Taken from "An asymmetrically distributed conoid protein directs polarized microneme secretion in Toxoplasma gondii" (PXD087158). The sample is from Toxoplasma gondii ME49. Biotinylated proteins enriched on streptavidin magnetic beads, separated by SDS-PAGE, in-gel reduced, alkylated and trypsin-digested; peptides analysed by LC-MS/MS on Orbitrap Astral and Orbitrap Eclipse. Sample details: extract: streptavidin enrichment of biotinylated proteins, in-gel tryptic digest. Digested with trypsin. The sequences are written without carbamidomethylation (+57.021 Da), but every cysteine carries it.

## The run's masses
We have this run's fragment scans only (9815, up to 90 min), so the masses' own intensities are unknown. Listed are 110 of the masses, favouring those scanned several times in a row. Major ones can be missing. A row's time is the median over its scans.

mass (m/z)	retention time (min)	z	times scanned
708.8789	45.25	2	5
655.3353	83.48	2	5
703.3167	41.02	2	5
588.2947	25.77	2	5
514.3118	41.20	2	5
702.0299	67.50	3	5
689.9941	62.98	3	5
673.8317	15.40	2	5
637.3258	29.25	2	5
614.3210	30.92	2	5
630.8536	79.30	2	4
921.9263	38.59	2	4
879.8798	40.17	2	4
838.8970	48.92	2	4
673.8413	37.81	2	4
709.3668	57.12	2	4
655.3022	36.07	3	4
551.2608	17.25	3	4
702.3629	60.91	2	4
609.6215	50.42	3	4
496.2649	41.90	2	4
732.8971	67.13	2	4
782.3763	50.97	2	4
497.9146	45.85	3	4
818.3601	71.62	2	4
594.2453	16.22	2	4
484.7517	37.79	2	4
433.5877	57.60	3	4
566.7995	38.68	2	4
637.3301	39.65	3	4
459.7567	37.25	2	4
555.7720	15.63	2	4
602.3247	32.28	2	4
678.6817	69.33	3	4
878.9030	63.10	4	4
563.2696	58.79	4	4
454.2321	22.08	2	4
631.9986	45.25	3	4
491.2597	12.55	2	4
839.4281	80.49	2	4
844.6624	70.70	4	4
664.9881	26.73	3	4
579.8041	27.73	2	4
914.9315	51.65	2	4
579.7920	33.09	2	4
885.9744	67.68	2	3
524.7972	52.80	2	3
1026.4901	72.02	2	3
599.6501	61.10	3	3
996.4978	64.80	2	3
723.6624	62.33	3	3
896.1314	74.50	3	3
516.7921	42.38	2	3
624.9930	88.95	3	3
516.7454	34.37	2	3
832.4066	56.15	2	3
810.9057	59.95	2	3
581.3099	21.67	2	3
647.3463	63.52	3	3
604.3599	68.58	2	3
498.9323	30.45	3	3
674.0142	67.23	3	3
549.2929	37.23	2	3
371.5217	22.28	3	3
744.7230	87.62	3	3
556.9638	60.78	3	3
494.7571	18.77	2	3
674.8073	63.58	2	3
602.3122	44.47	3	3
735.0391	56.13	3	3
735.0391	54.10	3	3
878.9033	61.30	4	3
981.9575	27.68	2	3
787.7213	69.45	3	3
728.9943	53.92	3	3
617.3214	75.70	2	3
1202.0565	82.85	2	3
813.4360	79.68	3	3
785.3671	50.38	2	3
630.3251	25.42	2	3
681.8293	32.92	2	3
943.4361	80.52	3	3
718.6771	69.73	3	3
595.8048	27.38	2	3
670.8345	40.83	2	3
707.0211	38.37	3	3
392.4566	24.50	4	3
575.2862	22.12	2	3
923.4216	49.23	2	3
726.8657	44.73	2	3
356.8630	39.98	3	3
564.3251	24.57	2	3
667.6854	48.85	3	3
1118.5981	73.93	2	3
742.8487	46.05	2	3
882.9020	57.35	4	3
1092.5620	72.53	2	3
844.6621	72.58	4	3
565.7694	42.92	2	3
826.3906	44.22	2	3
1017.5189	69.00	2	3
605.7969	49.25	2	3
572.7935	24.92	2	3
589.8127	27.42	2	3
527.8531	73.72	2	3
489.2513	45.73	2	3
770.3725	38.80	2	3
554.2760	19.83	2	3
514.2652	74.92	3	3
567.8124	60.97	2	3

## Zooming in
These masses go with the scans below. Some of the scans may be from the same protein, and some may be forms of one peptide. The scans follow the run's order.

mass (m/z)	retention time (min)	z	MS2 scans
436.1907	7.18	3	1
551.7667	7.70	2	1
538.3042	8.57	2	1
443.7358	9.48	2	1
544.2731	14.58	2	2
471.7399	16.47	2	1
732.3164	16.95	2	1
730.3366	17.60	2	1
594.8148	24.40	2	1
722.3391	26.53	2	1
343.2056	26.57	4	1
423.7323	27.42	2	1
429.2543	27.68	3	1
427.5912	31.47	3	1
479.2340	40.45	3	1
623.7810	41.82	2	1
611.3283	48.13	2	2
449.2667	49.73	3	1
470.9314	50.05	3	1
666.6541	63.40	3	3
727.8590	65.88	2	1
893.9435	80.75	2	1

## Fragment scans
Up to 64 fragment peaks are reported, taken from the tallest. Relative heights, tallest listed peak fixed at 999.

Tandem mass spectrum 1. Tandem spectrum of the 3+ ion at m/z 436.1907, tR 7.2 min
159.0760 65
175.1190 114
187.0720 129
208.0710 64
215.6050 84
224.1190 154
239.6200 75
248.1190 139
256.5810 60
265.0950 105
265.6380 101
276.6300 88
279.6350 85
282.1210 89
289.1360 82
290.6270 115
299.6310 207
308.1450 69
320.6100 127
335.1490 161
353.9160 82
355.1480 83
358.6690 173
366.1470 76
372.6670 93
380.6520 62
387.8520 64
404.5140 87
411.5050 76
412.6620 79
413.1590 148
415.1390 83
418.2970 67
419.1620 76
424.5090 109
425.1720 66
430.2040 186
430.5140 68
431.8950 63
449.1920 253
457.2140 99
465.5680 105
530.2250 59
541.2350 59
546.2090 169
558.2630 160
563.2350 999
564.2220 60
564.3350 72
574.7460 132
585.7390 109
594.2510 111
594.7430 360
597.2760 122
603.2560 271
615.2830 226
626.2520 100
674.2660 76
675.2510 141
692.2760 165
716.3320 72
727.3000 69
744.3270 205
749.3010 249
Identified fragments:
m/z 159.0760: b2
m/z 175.1190: y1
m/z 187.0720: int. GE
m/z 215.6050: b4^2
m/z 279.6350: b5^2
m/z 282.1210: y4^2
m/z 299.6310: b6-NH3^2
m/z 308.1450: b6^2
m/z 335.1490: y2
m/z 366.1470: y6-H2O^2
m/z 372.6670: b7^2
m/z 430.2040: b4
m/z 430.5140: prec-NH3^3
m/z 449.1920: y3
m/z 457.2140: int. GRDQ
m/z 541.2350: b5-NH3
m/z 546.2090: y4-NH3
m/z 558.2630: b5
m/z 563.2350: y4
m/z 574.7460: y9^2
m/z 594.2510: y10-H2O^2
m/z 594.7430: y10-NH3^2
m/z 597.2760: b6-H2O
m/z 603.2560: y10^2
m/z 615.2830: b6
m/z 674.2660: y5-H2O
m/z 675.2510: y5-NH3
m/z 692.2760: y5
m/z 716.3320: a7
m/z 727.3000: b7-NH3
m/z 744.3270: b7
m/z 749.3010: y6
Possible identities:
#1 TGRDQGENNCR (99%)
Source protein: Uncharacterized protein (TGME49_266080, S8EZ69)

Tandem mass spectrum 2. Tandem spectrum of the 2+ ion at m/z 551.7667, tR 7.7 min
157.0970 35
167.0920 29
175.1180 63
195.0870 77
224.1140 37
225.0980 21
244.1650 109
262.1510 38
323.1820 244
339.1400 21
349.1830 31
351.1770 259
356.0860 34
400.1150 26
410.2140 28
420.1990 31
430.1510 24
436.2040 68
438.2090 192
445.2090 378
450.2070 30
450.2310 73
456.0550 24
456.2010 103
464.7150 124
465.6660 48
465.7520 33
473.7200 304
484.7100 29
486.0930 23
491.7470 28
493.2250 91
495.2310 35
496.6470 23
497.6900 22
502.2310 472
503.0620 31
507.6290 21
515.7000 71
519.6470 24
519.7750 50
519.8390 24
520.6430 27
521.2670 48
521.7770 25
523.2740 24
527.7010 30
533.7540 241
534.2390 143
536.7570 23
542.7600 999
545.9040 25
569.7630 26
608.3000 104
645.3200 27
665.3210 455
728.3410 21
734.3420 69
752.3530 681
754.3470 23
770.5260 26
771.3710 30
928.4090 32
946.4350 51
Identified fragments:
m/z 157.0970: b2
m/z 167.0920: int. GH-CO
m/z 175.1180: y1
m/z 195.0870: int. GH
m/z 225.0980: int. HS
m/z 262.1510: y2
m/z 323.1820: a4
m/z 339.1400: int. GGHS
m/z 349.1830: y3
m/z 351.1770: b4
m/z 410.2140: a5
m/z 420.1990: b5-H2O
m/z 436.2040: y9-H2O^2
m/z 438.2090: b5
m/z 445.2090: y9^2
m/z 450.2310: y4
m/z 473.7200: y10^2
m/z 493.2250: y11-H2O^2
m/z 495.2310: b6
m/z 502.2310: y11^2
m/z 521.2670: y5
m/z 542.7600: prec-H2O^2
m/z 608.3000: y6
m/z 665.3210: y7
m/z 734.3420: y8-H2O
m/z 752.3530: y8
m/z 754.3470: b9
m/z 928.4090: b11
m/z 946.4350: y10
Possible identities:
#1 VGGHSGSATSSR (99%)
Source protein: WW domain protein (TGME49_306220, A0A125YQ80)

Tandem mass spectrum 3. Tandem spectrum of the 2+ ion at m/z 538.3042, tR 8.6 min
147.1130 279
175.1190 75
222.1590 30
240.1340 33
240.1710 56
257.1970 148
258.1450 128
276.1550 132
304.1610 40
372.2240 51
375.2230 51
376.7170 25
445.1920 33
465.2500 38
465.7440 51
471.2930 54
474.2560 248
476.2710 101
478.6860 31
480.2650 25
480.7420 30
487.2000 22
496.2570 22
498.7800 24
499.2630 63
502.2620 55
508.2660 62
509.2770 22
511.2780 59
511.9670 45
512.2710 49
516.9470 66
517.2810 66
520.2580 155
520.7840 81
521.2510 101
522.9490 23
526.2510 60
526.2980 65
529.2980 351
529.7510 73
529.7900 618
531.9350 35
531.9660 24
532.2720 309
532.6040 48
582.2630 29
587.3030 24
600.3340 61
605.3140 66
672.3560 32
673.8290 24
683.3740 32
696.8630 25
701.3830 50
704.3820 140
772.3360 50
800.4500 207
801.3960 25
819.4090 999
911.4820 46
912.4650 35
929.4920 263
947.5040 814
Identified fragments:
m/z 147.1130: y1
m/z 240.1710: b2-NH3
m/z 257.1970: b2
m/z 258.1450: y2-H2O
m/z 276.1550: y2
m/z 372.2240: b3
m/z 375.2230: y3
m/z 445.1920: int. DVET
m/z 465.2500: b8^2
m/z 465.7440: y8-NH3^2
m/z 471.2930: b4
m/z 474.2560: y8^2
m/z 476.2710: y4
m/z 529.2980: prec-H2O^2
m/z 529.7900: prec-NH3^2
m/z 587.3030: y5-H2O
m/z 600.3340: b5
m/z 605.3140: y5
m/z 683.3740: b6-H2O
m/z 701.3830: b6
m/z 704.3820: y6
m/z 800.4500: b7
m/z 801.3960: y7-H2O
m/z 819.4090: y7
m/z 911.4820: b8-H2O
m/z 912.4650: b8-NH3
m/z 929.4920: b8
m/z 947.5040: y8
Possible identities:
#1 KKDVETVEK (99%)
Source protein: WW domain protein (TGME49_306220, A0A125YQ80)

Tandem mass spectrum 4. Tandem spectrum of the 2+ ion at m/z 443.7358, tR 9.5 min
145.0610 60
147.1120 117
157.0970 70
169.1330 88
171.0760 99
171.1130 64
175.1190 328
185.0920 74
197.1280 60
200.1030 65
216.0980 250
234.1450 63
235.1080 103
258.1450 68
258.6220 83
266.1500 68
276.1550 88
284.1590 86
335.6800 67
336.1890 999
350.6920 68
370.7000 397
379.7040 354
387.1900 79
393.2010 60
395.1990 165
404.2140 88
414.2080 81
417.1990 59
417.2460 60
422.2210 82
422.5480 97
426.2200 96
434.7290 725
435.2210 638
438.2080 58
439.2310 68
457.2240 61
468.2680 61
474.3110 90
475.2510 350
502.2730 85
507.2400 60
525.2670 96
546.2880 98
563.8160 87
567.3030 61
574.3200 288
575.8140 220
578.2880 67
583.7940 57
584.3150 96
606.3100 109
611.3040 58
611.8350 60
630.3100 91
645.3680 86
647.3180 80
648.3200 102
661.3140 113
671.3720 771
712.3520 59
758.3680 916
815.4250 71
Identified fragments:
m/z 145.0610: int. GS
m/z 147.1120: y1
m/z 157.0970: int. SP-CO
m/z 169.1330: int. PV-CO
m/z 171.1130: int. VA
m/z 185.0920: int. SP
m/z 197.1280: int. PV
m/z 200.1030: int. AQ
m/z 216.0980: b3
m/z 258.1450: y2-H2O
m/z 266.1500: int. SPV-H2O
m/z 276.1550: y2
m/z 284.1590: int. SPV
m/z 336.1890: y6^2
m/z 370.7000: y7-H2O^2
m/z 379.7040: y7^2
m/z 387.1900: y3-NH3
m/z 404.2140: y3
m/z 434.7290: prec-H2O^2
m/z 435.2210: prec-NH3^2
m/z 475.2510: y4
m/z 525.2670: int. PVAQE
m/z 574.3200: y5
m/z 671.3720: y6
m/z 815.4250: y8
Possible identities:
#1 AGSPVAQEK (99%)
Source protein: UDP-galactose transporter family protein (TGME49_254580, A0A125YW98)

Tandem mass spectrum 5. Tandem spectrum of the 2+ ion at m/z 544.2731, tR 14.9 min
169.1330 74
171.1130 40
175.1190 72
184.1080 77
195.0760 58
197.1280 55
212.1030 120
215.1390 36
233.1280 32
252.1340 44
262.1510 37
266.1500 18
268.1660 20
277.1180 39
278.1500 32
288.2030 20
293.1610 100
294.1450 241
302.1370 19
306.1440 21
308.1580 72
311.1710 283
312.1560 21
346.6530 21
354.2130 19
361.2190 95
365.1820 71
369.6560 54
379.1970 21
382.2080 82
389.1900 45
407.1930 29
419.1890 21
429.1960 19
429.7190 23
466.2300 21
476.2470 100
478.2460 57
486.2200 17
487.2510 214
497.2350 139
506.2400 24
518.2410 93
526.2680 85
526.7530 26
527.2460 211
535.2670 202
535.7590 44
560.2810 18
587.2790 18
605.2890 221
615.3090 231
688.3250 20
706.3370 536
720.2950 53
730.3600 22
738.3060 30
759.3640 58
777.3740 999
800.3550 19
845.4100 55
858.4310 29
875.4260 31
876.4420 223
Identified fragments:
m/z 169.1330: int. PV-CO
m/z 171.1130: int. VA
m/z 175.1190: y1
m/z 184.1080: a2
m/z 195.0760: b2-NH3
m/z 197.1280: int. PV
m/z 212.1030: b2
m/z 262.1510: y2
m/z 268.1660: int. PVA
m/z 293.1610: b3-H2O
m/z 294.1450: b3-NH3
m/z 302.1370: int. ATE
m/z 311.1710: b3
m/z 354.2130: a4
m/z 361.2190: y3
m/z 365.1820: b4-NH3
m/z 382.2080: b4
m/z 389.1900: y7^2
m/z 429.7190: y8-H2O^2
m/z 466.2300: b5-NH3
m/z 476.2470: y4
m/z 478.2460: y9-H2O^2
m/z 487.2510: y9^2
m/z 535.2670: prec-H2O^2
m/z 535.7590: prec-NH3^2
m/z 587.2790: y5-H2O
m/z 605.2890: y5
m/z 688.3250: y6-H2O
m/z 706.3370: y6
m/z 759.3640: y7-H2O
m/z 777.3740: y7
m/z 858.4310: y8-H2O
m/z 876.4420: y8
Possible identities:
#1 NPVATEDVSR (99%)
Source protein: WW domain protein (TGME49_306220, A0A125YQ80)

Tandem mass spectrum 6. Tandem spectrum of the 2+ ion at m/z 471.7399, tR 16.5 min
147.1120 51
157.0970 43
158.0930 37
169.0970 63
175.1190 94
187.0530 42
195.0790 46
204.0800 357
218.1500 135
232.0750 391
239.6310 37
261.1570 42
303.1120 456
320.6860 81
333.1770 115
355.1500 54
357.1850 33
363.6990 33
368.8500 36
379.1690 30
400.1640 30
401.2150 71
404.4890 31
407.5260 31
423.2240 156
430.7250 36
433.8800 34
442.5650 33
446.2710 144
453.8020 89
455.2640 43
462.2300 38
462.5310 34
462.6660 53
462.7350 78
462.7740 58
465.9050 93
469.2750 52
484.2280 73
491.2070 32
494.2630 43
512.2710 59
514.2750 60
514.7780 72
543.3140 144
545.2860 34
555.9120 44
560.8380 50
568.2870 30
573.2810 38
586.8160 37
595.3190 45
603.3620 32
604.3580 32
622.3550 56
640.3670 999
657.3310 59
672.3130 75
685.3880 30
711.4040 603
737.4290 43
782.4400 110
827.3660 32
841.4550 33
Identified fragments:
m/z 147.1120: y1
m/z 169.0970: int. AP
m/z 204.0800: a2
m/z 218.1500: y2
m/z 232.0750: b2
m/z 303.1120: b3
m/z 320.6860: y6^2
m/z 333.1770: y3
m/z 400.1640: b4
m/z 423.2240: int. PPLD
m/z 462.7350: prec-H2O^2
m/z 494.2630: int. PPLDA
m/z 543.3140: y5
m/z 622.3550: y6-H2O
m/z 640.3670: y6
m/z 711.4040: y7
m/z 782.4400: y8
Possible identities:
#1 CAAPPLDAK (99%)
Source protein: Inner membrane complex protein 18 (TGME49_295360, A0A125YNR8)

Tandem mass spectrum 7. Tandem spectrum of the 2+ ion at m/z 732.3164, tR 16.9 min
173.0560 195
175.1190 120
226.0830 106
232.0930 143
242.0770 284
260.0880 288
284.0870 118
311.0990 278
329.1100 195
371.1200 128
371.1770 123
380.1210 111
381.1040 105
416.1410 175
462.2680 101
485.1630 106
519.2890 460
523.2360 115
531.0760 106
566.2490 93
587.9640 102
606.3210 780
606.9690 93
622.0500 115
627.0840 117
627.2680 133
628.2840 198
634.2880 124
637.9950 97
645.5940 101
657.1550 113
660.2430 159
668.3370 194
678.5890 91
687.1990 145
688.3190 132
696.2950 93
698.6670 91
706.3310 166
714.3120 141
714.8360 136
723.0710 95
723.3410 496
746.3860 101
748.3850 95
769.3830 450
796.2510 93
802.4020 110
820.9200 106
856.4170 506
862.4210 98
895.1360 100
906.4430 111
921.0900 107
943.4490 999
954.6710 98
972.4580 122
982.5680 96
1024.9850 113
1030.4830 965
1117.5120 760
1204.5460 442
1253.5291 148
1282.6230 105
Identified fragments:
m/z 173.0560: b2
m/z 175.1190: y1
m/z 232.0930: a3
m/z 242.0770: b3-H2O
m/z 260.0880: b3
m/z 329.1100: b4-H2O
m/z 416.1410: b5-H2O
m/z 462.2680: y4
m/z 519.2890: y5
m/z 606.3210: y6
m/z 769.3830: y7
m/z 856.4170: y8
m/z 943.4490: y9
m/z 1030.4830: y10
m/z 1117.5120: y11
m/z 1204.5460: y12
Possible identities:
#1 DGSSSSSSYSGSSLR (99%)
Source protein: WW domain protein (TGME49_306220, A0A125YQ80)

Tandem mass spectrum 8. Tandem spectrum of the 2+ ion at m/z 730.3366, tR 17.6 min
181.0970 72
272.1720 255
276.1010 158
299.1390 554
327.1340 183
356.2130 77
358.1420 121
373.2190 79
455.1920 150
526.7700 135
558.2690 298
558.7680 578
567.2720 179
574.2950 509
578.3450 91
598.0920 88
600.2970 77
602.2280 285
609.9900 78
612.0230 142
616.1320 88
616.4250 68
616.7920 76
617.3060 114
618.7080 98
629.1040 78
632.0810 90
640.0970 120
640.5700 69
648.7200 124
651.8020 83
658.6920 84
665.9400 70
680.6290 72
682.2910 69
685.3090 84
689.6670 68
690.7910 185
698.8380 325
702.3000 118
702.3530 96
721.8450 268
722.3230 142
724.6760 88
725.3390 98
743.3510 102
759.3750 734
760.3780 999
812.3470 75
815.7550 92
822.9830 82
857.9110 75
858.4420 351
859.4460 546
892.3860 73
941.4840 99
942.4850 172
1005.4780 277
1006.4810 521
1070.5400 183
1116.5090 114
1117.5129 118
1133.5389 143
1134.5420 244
Identified fragments:
m/z 272.1720: y2
m/z 276.1010: int. QM[Oxidation]
m/z 299.1390: a2
m/z 327.1340: b2
m/z 373.2190: y3
m/z 455.1920: b3
m/z 558.2690: y11-H2O^2
m/z 567.2720: y11^2
m/z 574.2950: y6
m/z 602.2280: b4
m/z 702.3530: y7
m/z 759.3750: y8
m/z 858.4420: y9
m/z 941.4840: y10-CH4SO
m/z 1005.4780: y10
m/z 1116.5090: y11-NH3
m/z 1117.5129: y11-NH3+i
m/z 1133.5389: y11
Possible identities:
#1 YYQM[Oxidation]VGQGGSTPR (99%)
Source protein: WW domain protein (TGME49_306220, A0A125YQ80)

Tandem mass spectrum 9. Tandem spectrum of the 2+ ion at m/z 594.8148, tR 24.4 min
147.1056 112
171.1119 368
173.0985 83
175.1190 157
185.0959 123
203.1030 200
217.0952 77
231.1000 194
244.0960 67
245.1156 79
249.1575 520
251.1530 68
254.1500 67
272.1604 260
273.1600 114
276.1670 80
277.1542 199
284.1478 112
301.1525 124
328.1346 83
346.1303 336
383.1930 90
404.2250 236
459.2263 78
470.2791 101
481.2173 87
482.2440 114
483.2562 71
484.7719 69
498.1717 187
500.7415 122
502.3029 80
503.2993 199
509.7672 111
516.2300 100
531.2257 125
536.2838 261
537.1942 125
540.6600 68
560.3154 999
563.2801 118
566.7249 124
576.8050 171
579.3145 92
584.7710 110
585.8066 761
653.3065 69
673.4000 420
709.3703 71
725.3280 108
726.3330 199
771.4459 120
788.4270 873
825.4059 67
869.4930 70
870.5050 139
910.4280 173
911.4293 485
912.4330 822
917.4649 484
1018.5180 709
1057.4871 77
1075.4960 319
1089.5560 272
Identified fragments:
m/z 171.1119: b2
m/z 175.1190: y1
m/z 203.1030: int. TE-CO
m/z 231.1000: int. TE
m/z 254.1500: b3-H2O
m/z 272.1604: b3
m/z 276.1670: y2
m/z 383.1930: b4-H2O
m/z 404.2250: y3
m/z 503.2993: y4
m/z 509.7672: y9^2
m/z 516.2300: b5
m/z 560.3154: y5
m/z 585.8066: prec-H2O^2
m/z 673.4000: y6
m/z 788.4270: y7
m/z 917.4649: y8
m/z 1018.5180: y9
m/z 1089.5560: y10
Possible identities:
#1 VATEDIGVQTR (99%)
Source protein: Uncharacterized protein (TGME49_266080, S8EZ69)

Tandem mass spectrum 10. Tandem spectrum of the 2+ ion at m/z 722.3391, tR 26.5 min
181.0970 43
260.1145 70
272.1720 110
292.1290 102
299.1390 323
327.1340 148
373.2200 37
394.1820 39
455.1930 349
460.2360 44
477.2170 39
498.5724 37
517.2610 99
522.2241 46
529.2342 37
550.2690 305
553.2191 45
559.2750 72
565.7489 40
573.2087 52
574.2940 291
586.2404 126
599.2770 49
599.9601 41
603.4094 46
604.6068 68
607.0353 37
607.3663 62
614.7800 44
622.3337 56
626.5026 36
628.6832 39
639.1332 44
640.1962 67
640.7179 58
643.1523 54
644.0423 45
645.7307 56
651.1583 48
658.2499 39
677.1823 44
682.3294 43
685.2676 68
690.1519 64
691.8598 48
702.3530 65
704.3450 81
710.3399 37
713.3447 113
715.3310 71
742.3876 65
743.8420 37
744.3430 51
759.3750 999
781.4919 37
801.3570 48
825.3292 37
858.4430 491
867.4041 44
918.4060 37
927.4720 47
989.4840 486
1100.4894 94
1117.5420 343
Against scan 8, the neutral mass is about 15.99 Da lighter. Shared peaks include that scan's b2, b3, y2, y3, y6, y7, y8 and y9. Shifted by that mass, divided by the ion's charge: that scan's y10 to 989.4840, y11 to 1117.5420, y11^2 to 559.2750.
Identified fragments:
m/z 272.1720: y2
m/z 292.1290: int. YQ
m/z 299.1390: a2
m/z 327.1340: b2
m/z 373.2200: y3
m/z 455.1930: b3
m/z 550.2690: y11-H2O^2
m/z 559.2750: y11^2
m/z 574.2940: y6
m/z 702.3530: y7
m/z 759.3750: y8
m/z 858.4430: y9
m/z 989.4840: y10
m/z 1117.5420: y11
Possible identities:
#1 YYQMVGQGGSTPR (99%)
Source protein: WW domain protein (TGME49_306220, A0A125YQ80)

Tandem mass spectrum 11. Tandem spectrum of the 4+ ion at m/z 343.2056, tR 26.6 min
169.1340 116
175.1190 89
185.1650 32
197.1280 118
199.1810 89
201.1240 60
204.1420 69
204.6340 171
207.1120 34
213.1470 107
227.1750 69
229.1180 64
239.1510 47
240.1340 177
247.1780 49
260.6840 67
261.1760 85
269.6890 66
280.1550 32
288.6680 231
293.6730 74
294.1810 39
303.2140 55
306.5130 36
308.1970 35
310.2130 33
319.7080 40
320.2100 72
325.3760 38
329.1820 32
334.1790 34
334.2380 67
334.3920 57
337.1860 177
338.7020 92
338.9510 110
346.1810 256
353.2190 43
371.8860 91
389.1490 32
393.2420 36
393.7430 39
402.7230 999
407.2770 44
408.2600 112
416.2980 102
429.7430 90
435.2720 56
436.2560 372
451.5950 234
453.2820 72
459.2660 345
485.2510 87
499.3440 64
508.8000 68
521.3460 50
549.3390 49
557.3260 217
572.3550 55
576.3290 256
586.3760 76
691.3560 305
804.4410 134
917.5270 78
Identified fragments:
m/z 169.1340: int. PV-CO
m/z 175.1190: y1
m/z 197.1280: int. PV
m/z 199.1810: int. IL-CO
m/z 201.1240: int. LD-CO
m/z 227.1750: int. IL
m/z 229.1180: int. LD
m/z 239.1510: b2-H2O
m/z 240.1340: b2-NH3
m/z 280.1550: y4-NH3^2
m/z 288.6680: y4^2
m/z 303.2140: y2
m/z 306.5130: y7^3
m/z 310.2130: int. PVI
m/z 337.1860: b3-NH3
m/z 338.7020: prec-H2O^4
m/z 338.9510: prec-NH3^4
m/z 346.1810: y5^2
m/z 371.8860: y9^3
m/z 389.1490: int. LDC
m/z 402.7230: y6^2
m/z 416.2980: y3
m/z 435.2720: b4-H2O
m/z 436.2560: b4-NH3
m/z 453.2820: b4
m/z 459.2660: y7^2
m/z 508.8000: y8^2
m/z 549.3390: b5-NH3
m/z 557.3260: y9^2
m/z 576.3290: y4
m/z 691.3560: y5
m/z 804.4410: y6
m/z 917.5270: y7
Possible identities:
#1 QKPVILDCLKR (99%)
Source protein: WW domain protein (TGME49_306220, A0A125YQ80)

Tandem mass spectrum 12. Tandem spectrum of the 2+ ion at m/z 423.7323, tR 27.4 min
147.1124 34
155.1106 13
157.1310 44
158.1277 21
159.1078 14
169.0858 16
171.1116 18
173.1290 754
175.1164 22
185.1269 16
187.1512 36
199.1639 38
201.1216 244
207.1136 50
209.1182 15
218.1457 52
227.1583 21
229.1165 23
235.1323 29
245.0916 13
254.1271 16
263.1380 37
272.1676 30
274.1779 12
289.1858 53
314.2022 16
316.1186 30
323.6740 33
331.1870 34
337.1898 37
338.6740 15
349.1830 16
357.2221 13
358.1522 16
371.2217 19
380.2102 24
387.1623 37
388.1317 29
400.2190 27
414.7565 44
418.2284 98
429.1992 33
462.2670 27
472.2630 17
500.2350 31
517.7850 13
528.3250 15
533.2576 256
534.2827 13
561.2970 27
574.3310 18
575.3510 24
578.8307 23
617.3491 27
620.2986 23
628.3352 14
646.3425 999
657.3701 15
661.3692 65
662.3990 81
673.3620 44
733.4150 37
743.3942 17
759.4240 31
Identified fragments:
m/z 147.1124: y1
m/z 173.1290: a2
m/z 201.1216: b2
m/z 218.1457: y2
m/z 229.1165: int. LD
m/z 289.1858: y3
m/z 314.2022: b3
m/z 323.6740: y6^2
m/z 380.2102: y7^2
m/z 400.2190: y4-H2O
m/z 418.2284: y4
m/z 429.1992: int. LDEA
m/z 533.2576: y5
m/z 628.3352: y6-H2O
m/z 646.3425: y6
m/z 759.4240: y7
Possible identities:
#1 SLLDEAAK (99%)
Source protein: WW domain protein (TGME49_306220, A0A125YQ80)

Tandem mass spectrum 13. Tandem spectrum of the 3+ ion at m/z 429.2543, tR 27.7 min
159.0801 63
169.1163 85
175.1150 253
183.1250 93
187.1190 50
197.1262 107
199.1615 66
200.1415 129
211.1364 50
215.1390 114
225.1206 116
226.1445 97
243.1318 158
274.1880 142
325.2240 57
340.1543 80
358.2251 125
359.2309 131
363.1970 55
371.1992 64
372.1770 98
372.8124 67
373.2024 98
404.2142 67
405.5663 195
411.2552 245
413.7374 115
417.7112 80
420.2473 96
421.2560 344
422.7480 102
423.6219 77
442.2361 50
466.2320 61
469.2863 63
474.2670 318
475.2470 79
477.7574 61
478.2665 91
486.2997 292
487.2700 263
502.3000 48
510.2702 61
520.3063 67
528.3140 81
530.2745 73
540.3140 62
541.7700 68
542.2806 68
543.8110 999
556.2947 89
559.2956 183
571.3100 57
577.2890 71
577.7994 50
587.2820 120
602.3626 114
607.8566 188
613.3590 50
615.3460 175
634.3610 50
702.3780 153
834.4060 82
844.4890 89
Identified fragments:
m/z 200.1415: b2
m/z 358.2251: y6^2
m/z 372.1770: int. IEE
m/z 422.7480: y7^2
m/z 474.2670: y4
m/z 478.2665: y8-H2O^2
m/z 487.2700: y8^2
m/z 543.8110: y9^2
m/z 571.3100: b5
m/z 602.3626: y5
m/z 607.8566: y10^2
m/z 844.4890: y7
Possible identities:
#1 AKIEELKDALR (99%)
Source protein: Uncharacterized protein (TGME49_266080, S8EZ69)

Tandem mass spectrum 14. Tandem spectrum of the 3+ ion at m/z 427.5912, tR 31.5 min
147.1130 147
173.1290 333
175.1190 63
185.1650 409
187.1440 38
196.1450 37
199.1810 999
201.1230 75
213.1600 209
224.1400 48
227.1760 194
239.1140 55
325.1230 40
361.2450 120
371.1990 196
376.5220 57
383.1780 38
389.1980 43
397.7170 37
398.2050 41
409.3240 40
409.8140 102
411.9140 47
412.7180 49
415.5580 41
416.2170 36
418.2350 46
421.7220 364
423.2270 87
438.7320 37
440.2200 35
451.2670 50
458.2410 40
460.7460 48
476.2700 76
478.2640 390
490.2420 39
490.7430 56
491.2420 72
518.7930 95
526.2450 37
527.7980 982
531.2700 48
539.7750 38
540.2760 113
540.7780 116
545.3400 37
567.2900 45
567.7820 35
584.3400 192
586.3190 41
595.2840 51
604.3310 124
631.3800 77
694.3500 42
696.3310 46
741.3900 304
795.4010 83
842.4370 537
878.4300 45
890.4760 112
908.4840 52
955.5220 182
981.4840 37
Identified fragments:
m/z 147.1130: y1
m/z 185.1650: int. IV-CO
m/z 199.1810: a2
m/z 213.1600: int. IV
m/z 227.1760: b2
m/z 239.1140: int. TH
m/z 361.2450: y3
m/z 371.1990: y6^2
m/z 412.7180: y7-H2O^2
m/z 421.7220: y7^2
m/z 451.2670: int. VLTH
m/z 476.2700: y4
m/z 478.2640: y8^2
m/z 518.7930: y9-H2O^2
m/z 527.7980: y9^2
m/z 584.3400: y10^2
m/z 586.3190: y5-H2O
m/z 604.3310: y5
m/z 741.3900: y6
m/z 842.4370: y7
m/z 955.5220: y8
Possible identities:
#1 LIVLTHQDTIK (99%)
Source protein: Uncharacterized protein (TGME49_266080, S8EZ69)

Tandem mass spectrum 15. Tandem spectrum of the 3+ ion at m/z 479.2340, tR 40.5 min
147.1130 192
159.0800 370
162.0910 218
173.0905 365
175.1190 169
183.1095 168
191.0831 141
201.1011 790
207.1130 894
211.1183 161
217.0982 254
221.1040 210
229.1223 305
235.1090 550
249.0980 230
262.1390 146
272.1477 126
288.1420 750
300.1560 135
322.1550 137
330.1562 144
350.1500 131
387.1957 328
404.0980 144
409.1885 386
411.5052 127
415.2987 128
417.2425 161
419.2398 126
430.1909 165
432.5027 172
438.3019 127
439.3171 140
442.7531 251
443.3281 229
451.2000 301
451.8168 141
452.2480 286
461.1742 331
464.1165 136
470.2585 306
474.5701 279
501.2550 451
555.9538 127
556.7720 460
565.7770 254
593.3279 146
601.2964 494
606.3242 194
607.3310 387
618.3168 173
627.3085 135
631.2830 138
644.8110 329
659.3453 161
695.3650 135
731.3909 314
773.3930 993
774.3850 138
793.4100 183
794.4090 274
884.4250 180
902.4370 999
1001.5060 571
Identified fragments:
m/z 147.1130: y1
m/z 207.1130: a2
m/z 217.0982: b2-H2O
m/z 235.1090: b2
m/z 262.1390: y2
m/z 300.1560: int. AEV
m/z 387.1957: y7^2
m/z 501.2550: y9^2
m/z 556.7720: y10-H2O^2
m/z 565.7770: y10^2
m/z 601.2964: y11^2
m/z 644.8110: y12^2
m/z 659.3453: y5
m/z 773.3930: y7
m/z 884.4250: y8-H2O
m/z 902.4370: y8
m/z 1001.5060: y9
Possible identities:
#1 FSAEVEGGHLFDK (99%)
Source protein: Uncharacterized protein (TGME49_266080, S8EZ69)

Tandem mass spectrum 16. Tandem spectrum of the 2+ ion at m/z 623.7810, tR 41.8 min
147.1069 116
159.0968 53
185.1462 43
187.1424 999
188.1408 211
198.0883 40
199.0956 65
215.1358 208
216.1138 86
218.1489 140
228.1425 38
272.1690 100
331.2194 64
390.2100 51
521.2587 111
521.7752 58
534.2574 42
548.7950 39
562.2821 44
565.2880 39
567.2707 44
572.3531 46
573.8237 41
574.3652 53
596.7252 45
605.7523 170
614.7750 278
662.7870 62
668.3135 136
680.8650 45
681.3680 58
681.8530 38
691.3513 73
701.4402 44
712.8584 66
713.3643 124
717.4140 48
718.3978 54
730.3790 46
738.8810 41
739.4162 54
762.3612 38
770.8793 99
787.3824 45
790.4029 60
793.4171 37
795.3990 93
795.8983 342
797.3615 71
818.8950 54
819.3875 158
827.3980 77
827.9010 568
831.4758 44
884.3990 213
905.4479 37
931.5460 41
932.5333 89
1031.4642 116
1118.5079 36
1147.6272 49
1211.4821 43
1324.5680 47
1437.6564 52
Identified fragments:
m/z 198.0883: b2-H2O
m/z 390.2100: y3
m/z 521.2587: y4
m/z 614.7750: prec-H2O^2
m/z 668.3135: y5
m/z 797.3615: y6
m/z 884.3990: y7
m/z 1031.4642: y8
m/z 1118.5079: y9
Possible identities:
#1 QSFSEFMSQR (99%)
Source protein: WW domain protein (TGME49_306220, A0A125YQ80)

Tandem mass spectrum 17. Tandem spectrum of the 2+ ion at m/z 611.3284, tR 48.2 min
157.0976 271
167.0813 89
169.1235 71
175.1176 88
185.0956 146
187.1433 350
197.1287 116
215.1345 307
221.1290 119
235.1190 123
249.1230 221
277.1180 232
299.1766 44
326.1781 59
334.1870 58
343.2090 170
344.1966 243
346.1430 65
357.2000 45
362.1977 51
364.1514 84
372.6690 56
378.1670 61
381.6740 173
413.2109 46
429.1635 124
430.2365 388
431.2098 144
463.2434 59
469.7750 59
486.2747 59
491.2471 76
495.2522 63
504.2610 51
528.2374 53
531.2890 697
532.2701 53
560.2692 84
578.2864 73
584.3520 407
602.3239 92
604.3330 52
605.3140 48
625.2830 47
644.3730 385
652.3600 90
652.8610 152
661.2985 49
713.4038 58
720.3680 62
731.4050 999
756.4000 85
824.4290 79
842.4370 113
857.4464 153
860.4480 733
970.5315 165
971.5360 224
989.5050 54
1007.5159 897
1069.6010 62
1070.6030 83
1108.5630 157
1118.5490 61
Identified fragments:
m/z 175.1176: y1
m/z 187.1433: a2
m/z 197.1287: b2-H2O
m/z 221.1290: int. TF-CO
m/z 249.1230: int. TF
m/z 277.1180: int. FE
m/z 343.2090: y3
m/z 344.1966: b3-H2O
m/z 357.2000: y7-H2O^2
m/z 364.1514: int. FES
m/z 378.1670: int. TFE
m/z 413.2109: y4-NH3
m/z 430.2365: y4
m/z 491.2471: b4
m/z 495.2522: y9-H2O^2
m/z 504.2610: y9^2
m/z 531.2890: y5
m/z 560.2692: b5-H2O
m/z 578.2864: b5
m/z 602.3239: prec-H2O^2
m/z 644.3730: y6
m/z 731.4050: y7
m/z 842.4370: y8-H2O
m/z 860.4480: y8
m/z 989.5050: y9-H2O
m/z 1007.5159: y9
m/z 1108.5630: y10
Possible identities:
#1 LTFESLTSPAR (99%)
Source protein: WW domain protein (TGME49_306220, A0A125YQ80)

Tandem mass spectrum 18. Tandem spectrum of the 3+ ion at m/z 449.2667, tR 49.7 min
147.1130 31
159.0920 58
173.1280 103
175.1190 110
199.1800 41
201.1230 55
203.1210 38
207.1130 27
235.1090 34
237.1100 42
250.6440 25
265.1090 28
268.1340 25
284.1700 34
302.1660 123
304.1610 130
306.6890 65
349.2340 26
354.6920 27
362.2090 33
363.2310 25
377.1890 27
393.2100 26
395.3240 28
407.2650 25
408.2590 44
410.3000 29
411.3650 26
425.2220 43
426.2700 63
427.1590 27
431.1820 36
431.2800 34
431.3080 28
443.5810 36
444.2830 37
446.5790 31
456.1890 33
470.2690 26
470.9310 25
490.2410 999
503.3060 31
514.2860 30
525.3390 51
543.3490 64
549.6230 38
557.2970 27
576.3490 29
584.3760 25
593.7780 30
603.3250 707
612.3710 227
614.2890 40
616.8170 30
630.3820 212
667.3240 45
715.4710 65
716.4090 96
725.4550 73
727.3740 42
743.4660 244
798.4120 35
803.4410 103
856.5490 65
Identified fragments:
m/z 159.0920: imm. W
m/z 173.1280: int. TV-CO
m/z 175.1190: y1
m/z 201.1230: int. TV
m/z 237.1100: y3-NH3^2
m/z 302.1660: y4^2
m/z 304.1610: y2
m/z 306.6890: b6-H2O^2
m/z 363.2310: b7-H2O^2
m/z 426.2700: b4-H2O
m/z 444.2830: b4
m/z 490.2410: y3
m/z 525.3390: b5-H2O
m/z 543.3490: b5
m/z 603.3250: y4
m/z 612.3710: b6-H2O
m/z 630.3820: b6
m/z 715.4710: a7
m/z 716.4090: y5
m/z 725.4550: b7-H2O
m/z 743.4660: b7
m/z 803.4410: y6
m/z 856.5490: b8
Possible identities:
#1 KLTTVSILWER (99%)
Source protein: Inner membrane complex protein 18 (TGME49_295360, A0A125YNR8)

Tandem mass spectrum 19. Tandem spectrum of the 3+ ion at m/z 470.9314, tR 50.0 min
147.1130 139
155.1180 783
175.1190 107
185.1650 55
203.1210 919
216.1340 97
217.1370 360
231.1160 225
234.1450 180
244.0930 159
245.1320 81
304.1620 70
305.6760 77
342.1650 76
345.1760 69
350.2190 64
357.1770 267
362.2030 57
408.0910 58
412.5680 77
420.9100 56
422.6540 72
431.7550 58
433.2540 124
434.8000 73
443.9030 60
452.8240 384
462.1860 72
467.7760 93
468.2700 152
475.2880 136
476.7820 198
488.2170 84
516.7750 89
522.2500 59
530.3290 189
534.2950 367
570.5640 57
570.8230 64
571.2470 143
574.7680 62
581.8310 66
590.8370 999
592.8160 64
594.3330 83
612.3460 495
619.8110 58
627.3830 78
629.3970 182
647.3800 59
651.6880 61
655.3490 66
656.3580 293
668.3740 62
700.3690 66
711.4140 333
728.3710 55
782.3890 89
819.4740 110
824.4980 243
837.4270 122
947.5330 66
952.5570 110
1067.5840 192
Identified fragments:
m/z 147.1130: y1
m/z 203.1210: a2
m/z 216.1340: y2-H2O
m/z 217.1370: int. MI-CO
m/z 231.1160: b2
m/z 234.1450: y2
m/z 244.0930: int. DQ
m/z 245.1320: int. MI
m/z 345.1760: y3-NH3
m/z 350.2190: int. LVH
m/z 357.1770: int. IDQ
m/z 362.2030: y3
m/z 467.7760: y8-H2O^2
m/z 468.2700: y8-NH3^2
m/z 475.2880: y4
m/z 476.7820: y8^2
m/z 488.2170: int. MIDQ
m/z 516.7750: b9-NH3^2
m/z 534.2950: y9^2
m/z 581.8310: y10-H2O^2
m/z 590.8370: y10^2
m/z 594.3330: y5-H2O
m/z 612.3460: y5
m/z 656.3580: y11^2
m/z 700.3690: b6
m/z 711.4140: y6
m/z 824.4980: y7
m/z 952.5570: y8
m/z 1067.5840: y9
Possible identities:
#1 VMIDQLVHLQSK (99%)
Source protein: Protein-serine/threonine kinase (TGME49_318560, A0A125YPJ8)

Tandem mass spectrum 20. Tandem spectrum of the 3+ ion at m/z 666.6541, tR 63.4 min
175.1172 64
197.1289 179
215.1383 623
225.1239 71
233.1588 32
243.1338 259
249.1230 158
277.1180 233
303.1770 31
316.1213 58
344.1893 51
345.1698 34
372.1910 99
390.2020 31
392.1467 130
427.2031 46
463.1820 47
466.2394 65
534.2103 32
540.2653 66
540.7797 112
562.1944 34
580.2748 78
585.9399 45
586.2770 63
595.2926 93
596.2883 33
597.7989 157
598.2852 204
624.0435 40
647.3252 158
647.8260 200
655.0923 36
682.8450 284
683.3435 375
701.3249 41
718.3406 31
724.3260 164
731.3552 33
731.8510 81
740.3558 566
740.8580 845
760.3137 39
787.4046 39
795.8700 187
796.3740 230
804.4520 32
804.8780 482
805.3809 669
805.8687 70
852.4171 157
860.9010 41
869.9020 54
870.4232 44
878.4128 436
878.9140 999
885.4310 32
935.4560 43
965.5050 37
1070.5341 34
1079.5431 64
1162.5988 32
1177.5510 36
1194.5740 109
Identified fragments:
m/z 175.1172: y1
m/z 215.1383: a2
m/z 225.1239: b2-H2O
m/z 243.1338: b2
m/z 249.1230: int. FE-CO
m/z 277.1180: int. FE
m/z 303.1770: y2
m/z 372.1910: b3-H2O
m/z 390.2020: b3
m/z 392.1467: int. FED
m/z 463.1820: int. FEDA
m/z 466.2394: y3
m/z 585.9399: y14^3
m/z 586.2770: y14^3+i
m/z 647.3252: y10^2
m/z 647.8260: y10^2+i
m/z 682.8450: y11^2
m/z 683.3435: y11^2+i
m/z 724.3260: y5
m/z 731.3552: y12-H2O^2
m/z 740.3558: y12^2
m/z 740.8580: y12^2+i
m/z 795.8700: y13-H2O^2
m/z 796.3740: y13-H2O^2+i
m/z 804.8780: y13^2
m/z 805.3809: y13^2+i
m/z 852.4171: y6
m/z 869.9020: y14-NH3^2
m/z 878.4128: y14^2
m/z 965.5050: y7
m/z 1079.5431: y8
m/z 1177.5510: y9-NH3
m/z 1194.5740: y9
Possible identities:
#1 ELFEDAVDNLKEEYQR (99%)
Source protein: WW domain protein (TGME49_306220, A0A125YQ80)

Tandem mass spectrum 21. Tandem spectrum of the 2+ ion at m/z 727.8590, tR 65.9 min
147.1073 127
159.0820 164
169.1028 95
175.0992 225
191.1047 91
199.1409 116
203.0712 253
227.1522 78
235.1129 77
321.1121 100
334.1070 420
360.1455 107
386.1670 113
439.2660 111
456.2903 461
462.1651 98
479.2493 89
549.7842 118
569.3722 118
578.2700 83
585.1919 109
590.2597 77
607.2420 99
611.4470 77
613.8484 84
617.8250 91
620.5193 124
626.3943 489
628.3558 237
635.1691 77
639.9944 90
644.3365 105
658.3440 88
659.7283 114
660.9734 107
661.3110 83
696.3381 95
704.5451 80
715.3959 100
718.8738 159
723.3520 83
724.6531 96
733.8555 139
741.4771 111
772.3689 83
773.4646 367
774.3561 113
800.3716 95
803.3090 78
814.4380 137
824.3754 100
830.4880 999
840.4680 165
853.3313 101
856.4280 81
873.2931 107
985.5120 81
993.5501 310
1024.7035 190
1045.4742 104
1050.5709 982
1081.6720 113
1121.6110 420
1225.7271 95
Identified fragments:
m/z 334.1070: b3
m/z 439.2660: y4-NH3
m/z 456.2903: y4
m/z 462.1651: b5
m/z 569.3722: y5
m/z 626.3943: y6
m/z 773.4646: y7
m/z 830.4880: y8
m/z 993.5501: y9
m/z 1050.5709: y10
m/z 1121.6110: y11
Possible identities:
#1 SDMAGYGFGLPLAR (99%)
Source protein: Protein-serine/threonine kinase (TGME49_318560, A0A125YPJ8)

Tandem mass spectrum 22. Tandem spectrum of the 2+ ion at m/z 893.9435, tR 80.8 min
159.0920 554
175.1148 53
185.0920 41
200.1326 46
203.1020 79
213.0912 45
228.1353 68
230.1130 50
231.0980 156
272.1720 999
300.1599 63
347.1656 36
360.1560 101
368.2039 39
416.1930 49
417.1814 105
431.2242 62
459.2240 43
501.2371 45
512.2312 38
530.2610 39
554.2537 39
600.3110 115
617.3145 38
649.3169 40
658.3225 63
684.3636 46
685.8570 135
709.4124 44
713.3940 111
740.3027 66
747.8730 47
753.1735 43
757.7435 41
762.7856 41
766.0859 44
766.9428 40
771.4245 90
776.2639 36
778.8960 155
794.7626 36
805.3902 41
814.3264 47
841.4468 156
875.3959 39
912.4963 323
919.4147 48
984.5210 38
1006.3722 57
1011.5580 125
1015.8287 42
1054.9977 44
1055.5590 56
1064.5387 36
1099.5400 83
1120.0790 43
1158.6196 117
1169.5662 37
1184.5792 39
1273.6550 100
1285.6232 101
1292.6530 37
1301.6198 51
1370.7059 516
Identified fragments:
m/z 159.0920: imm. W
m/z 203.1020: a2
m/z 231.0980: b2
m/z 272.1720: y2
m/z 360.1560: int. PDF
m/z 417.1814: b3
m/z 459.2240: int. PDFV
m/z 501.2371: y4
m/z 530.2610: int. PDFVA
m/z 600.3110: y5
m/z 658.3225: int. PDFVAQ
m/z 685.8570: y12^2
m/z 713.3940: y6
m/z 778.8960: y13^2
m/z 841.4468: y7
m/z 875.3959: b7
m/z 912.4963: y8
m/z 1011.5580: y9
m/z 1158.6196: y10
m/z 1169.5662: b10-H2O
m/z 1273.6550: y11
m/z 1370.7059: y12
Possible identities:
#1 TEWPDFVAQIVNDPR (99%)
Source protein: WW domain protein (TGME49_306220, A0A125YQ80)

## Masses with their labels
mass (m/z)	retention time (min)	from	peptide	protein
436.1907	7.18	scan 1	TGRDQGENNCR	Uncharacterized protein (S8EZ69)
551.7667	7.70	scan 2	VGGHSGSATSSR	WW domain protein (A0A125YQ80)
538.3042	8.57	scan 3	KKDVETVEK	WW domain protein (A0A125YQ80)
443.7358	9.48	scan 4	AGSPVAQEK	UDP-galactose transporter family protein (A0A125YW98)
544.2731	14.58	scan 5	NPVATEDVSR	WW domain protein (A0A125YQ80)
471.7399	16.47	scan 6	CAAPPLDAK	Inner membrane complex protein 18 (A0A125YNR8)
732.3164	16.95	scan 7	DGSSSSSSYSGSSLR	WW domain protein (A0A125YQ80)
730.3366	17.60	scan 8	YYQM[Oxidation]VGQGGSTPR	WW domain protein (A0A125YQ80)
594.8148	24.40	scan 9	VATEDIGVQTR	Uncharacterized protein (S8EZ69)
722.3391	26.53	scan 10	YYQMVGQGGSTPR	WW domain protein (A0A125YQ80)
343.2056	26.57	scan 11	QKPVILDCLKR	WW domain protein (A0A125YQ80)
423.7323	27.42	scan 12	SLLDEAAK	WW domain protein (A0A125YQ80)
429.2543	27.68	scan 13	AKIEELKDALR	Uncharacterized protein (S8EZ69)
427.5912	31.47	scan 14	LIVLTHQDTIK	Uncharacterized protein (S8EZ69)
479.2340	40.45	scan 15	FSAEVEGGHLFDK	Uncharacterized protein (S8EZ69)
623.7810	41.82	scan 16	QSFSEFMSQR	WW domain protein (A0A125YQ80)
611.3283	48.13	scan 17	LTFESLTSPAR	WW domain protein (A0A125YQ80)
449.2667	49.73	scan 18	KLTTVSILWER	Inner membrane complex protein 18 (A0A125YNR8)
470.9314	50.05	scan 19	VMIDQLVHLQSK	Protein-serine/threonine kinase (A0A125YPJ8)
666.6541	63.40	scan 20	ELFEDAVDNLKEEYQR	WW domain protein (A0A125YQ80)
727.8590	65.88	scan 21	SDMAGYGFGLPLAR	Protein-serine/threonine kinase (A0A125YPJ8)
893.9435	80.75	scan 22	TEWPDFVAQIVNDPR	WW domain protein (A0A125YQ80)

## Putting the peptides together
- Scans 1, 9, 13, 14 and 15: 5 peptides of Uncharacterized protein (TGME49_266080, S8EZ69). These scans cover residues 440-450, 486-496, 562-572, 611-621 and 696-708 of its 728 residues.
- Scans 2, 3, 5, 7, 8, 10, 11, 12, 16, 17, 20 and 22: 11 peptides of WW domain protein (TGME49_306220, A0A125YQ80). These scans cover residues 230-239, 319-327, 399-406, 414-468, 503-513, 529-538, 563-574 and 597-611 of its 675 residues.
- Scans 6 and 18: 2 peptides of Inner membrane complex protein 18 (TGME49_295360, A0A125YNR8). These scans cover residues 120-128 and 207-217 of its 268 residues.
- Scans 19 and 21: 2 peptides of Protein-serine/threonine kinase (TGME49_318560, A0A125YPJ8). These scans cover residues 234-245 and 403-416 of its 468 residues.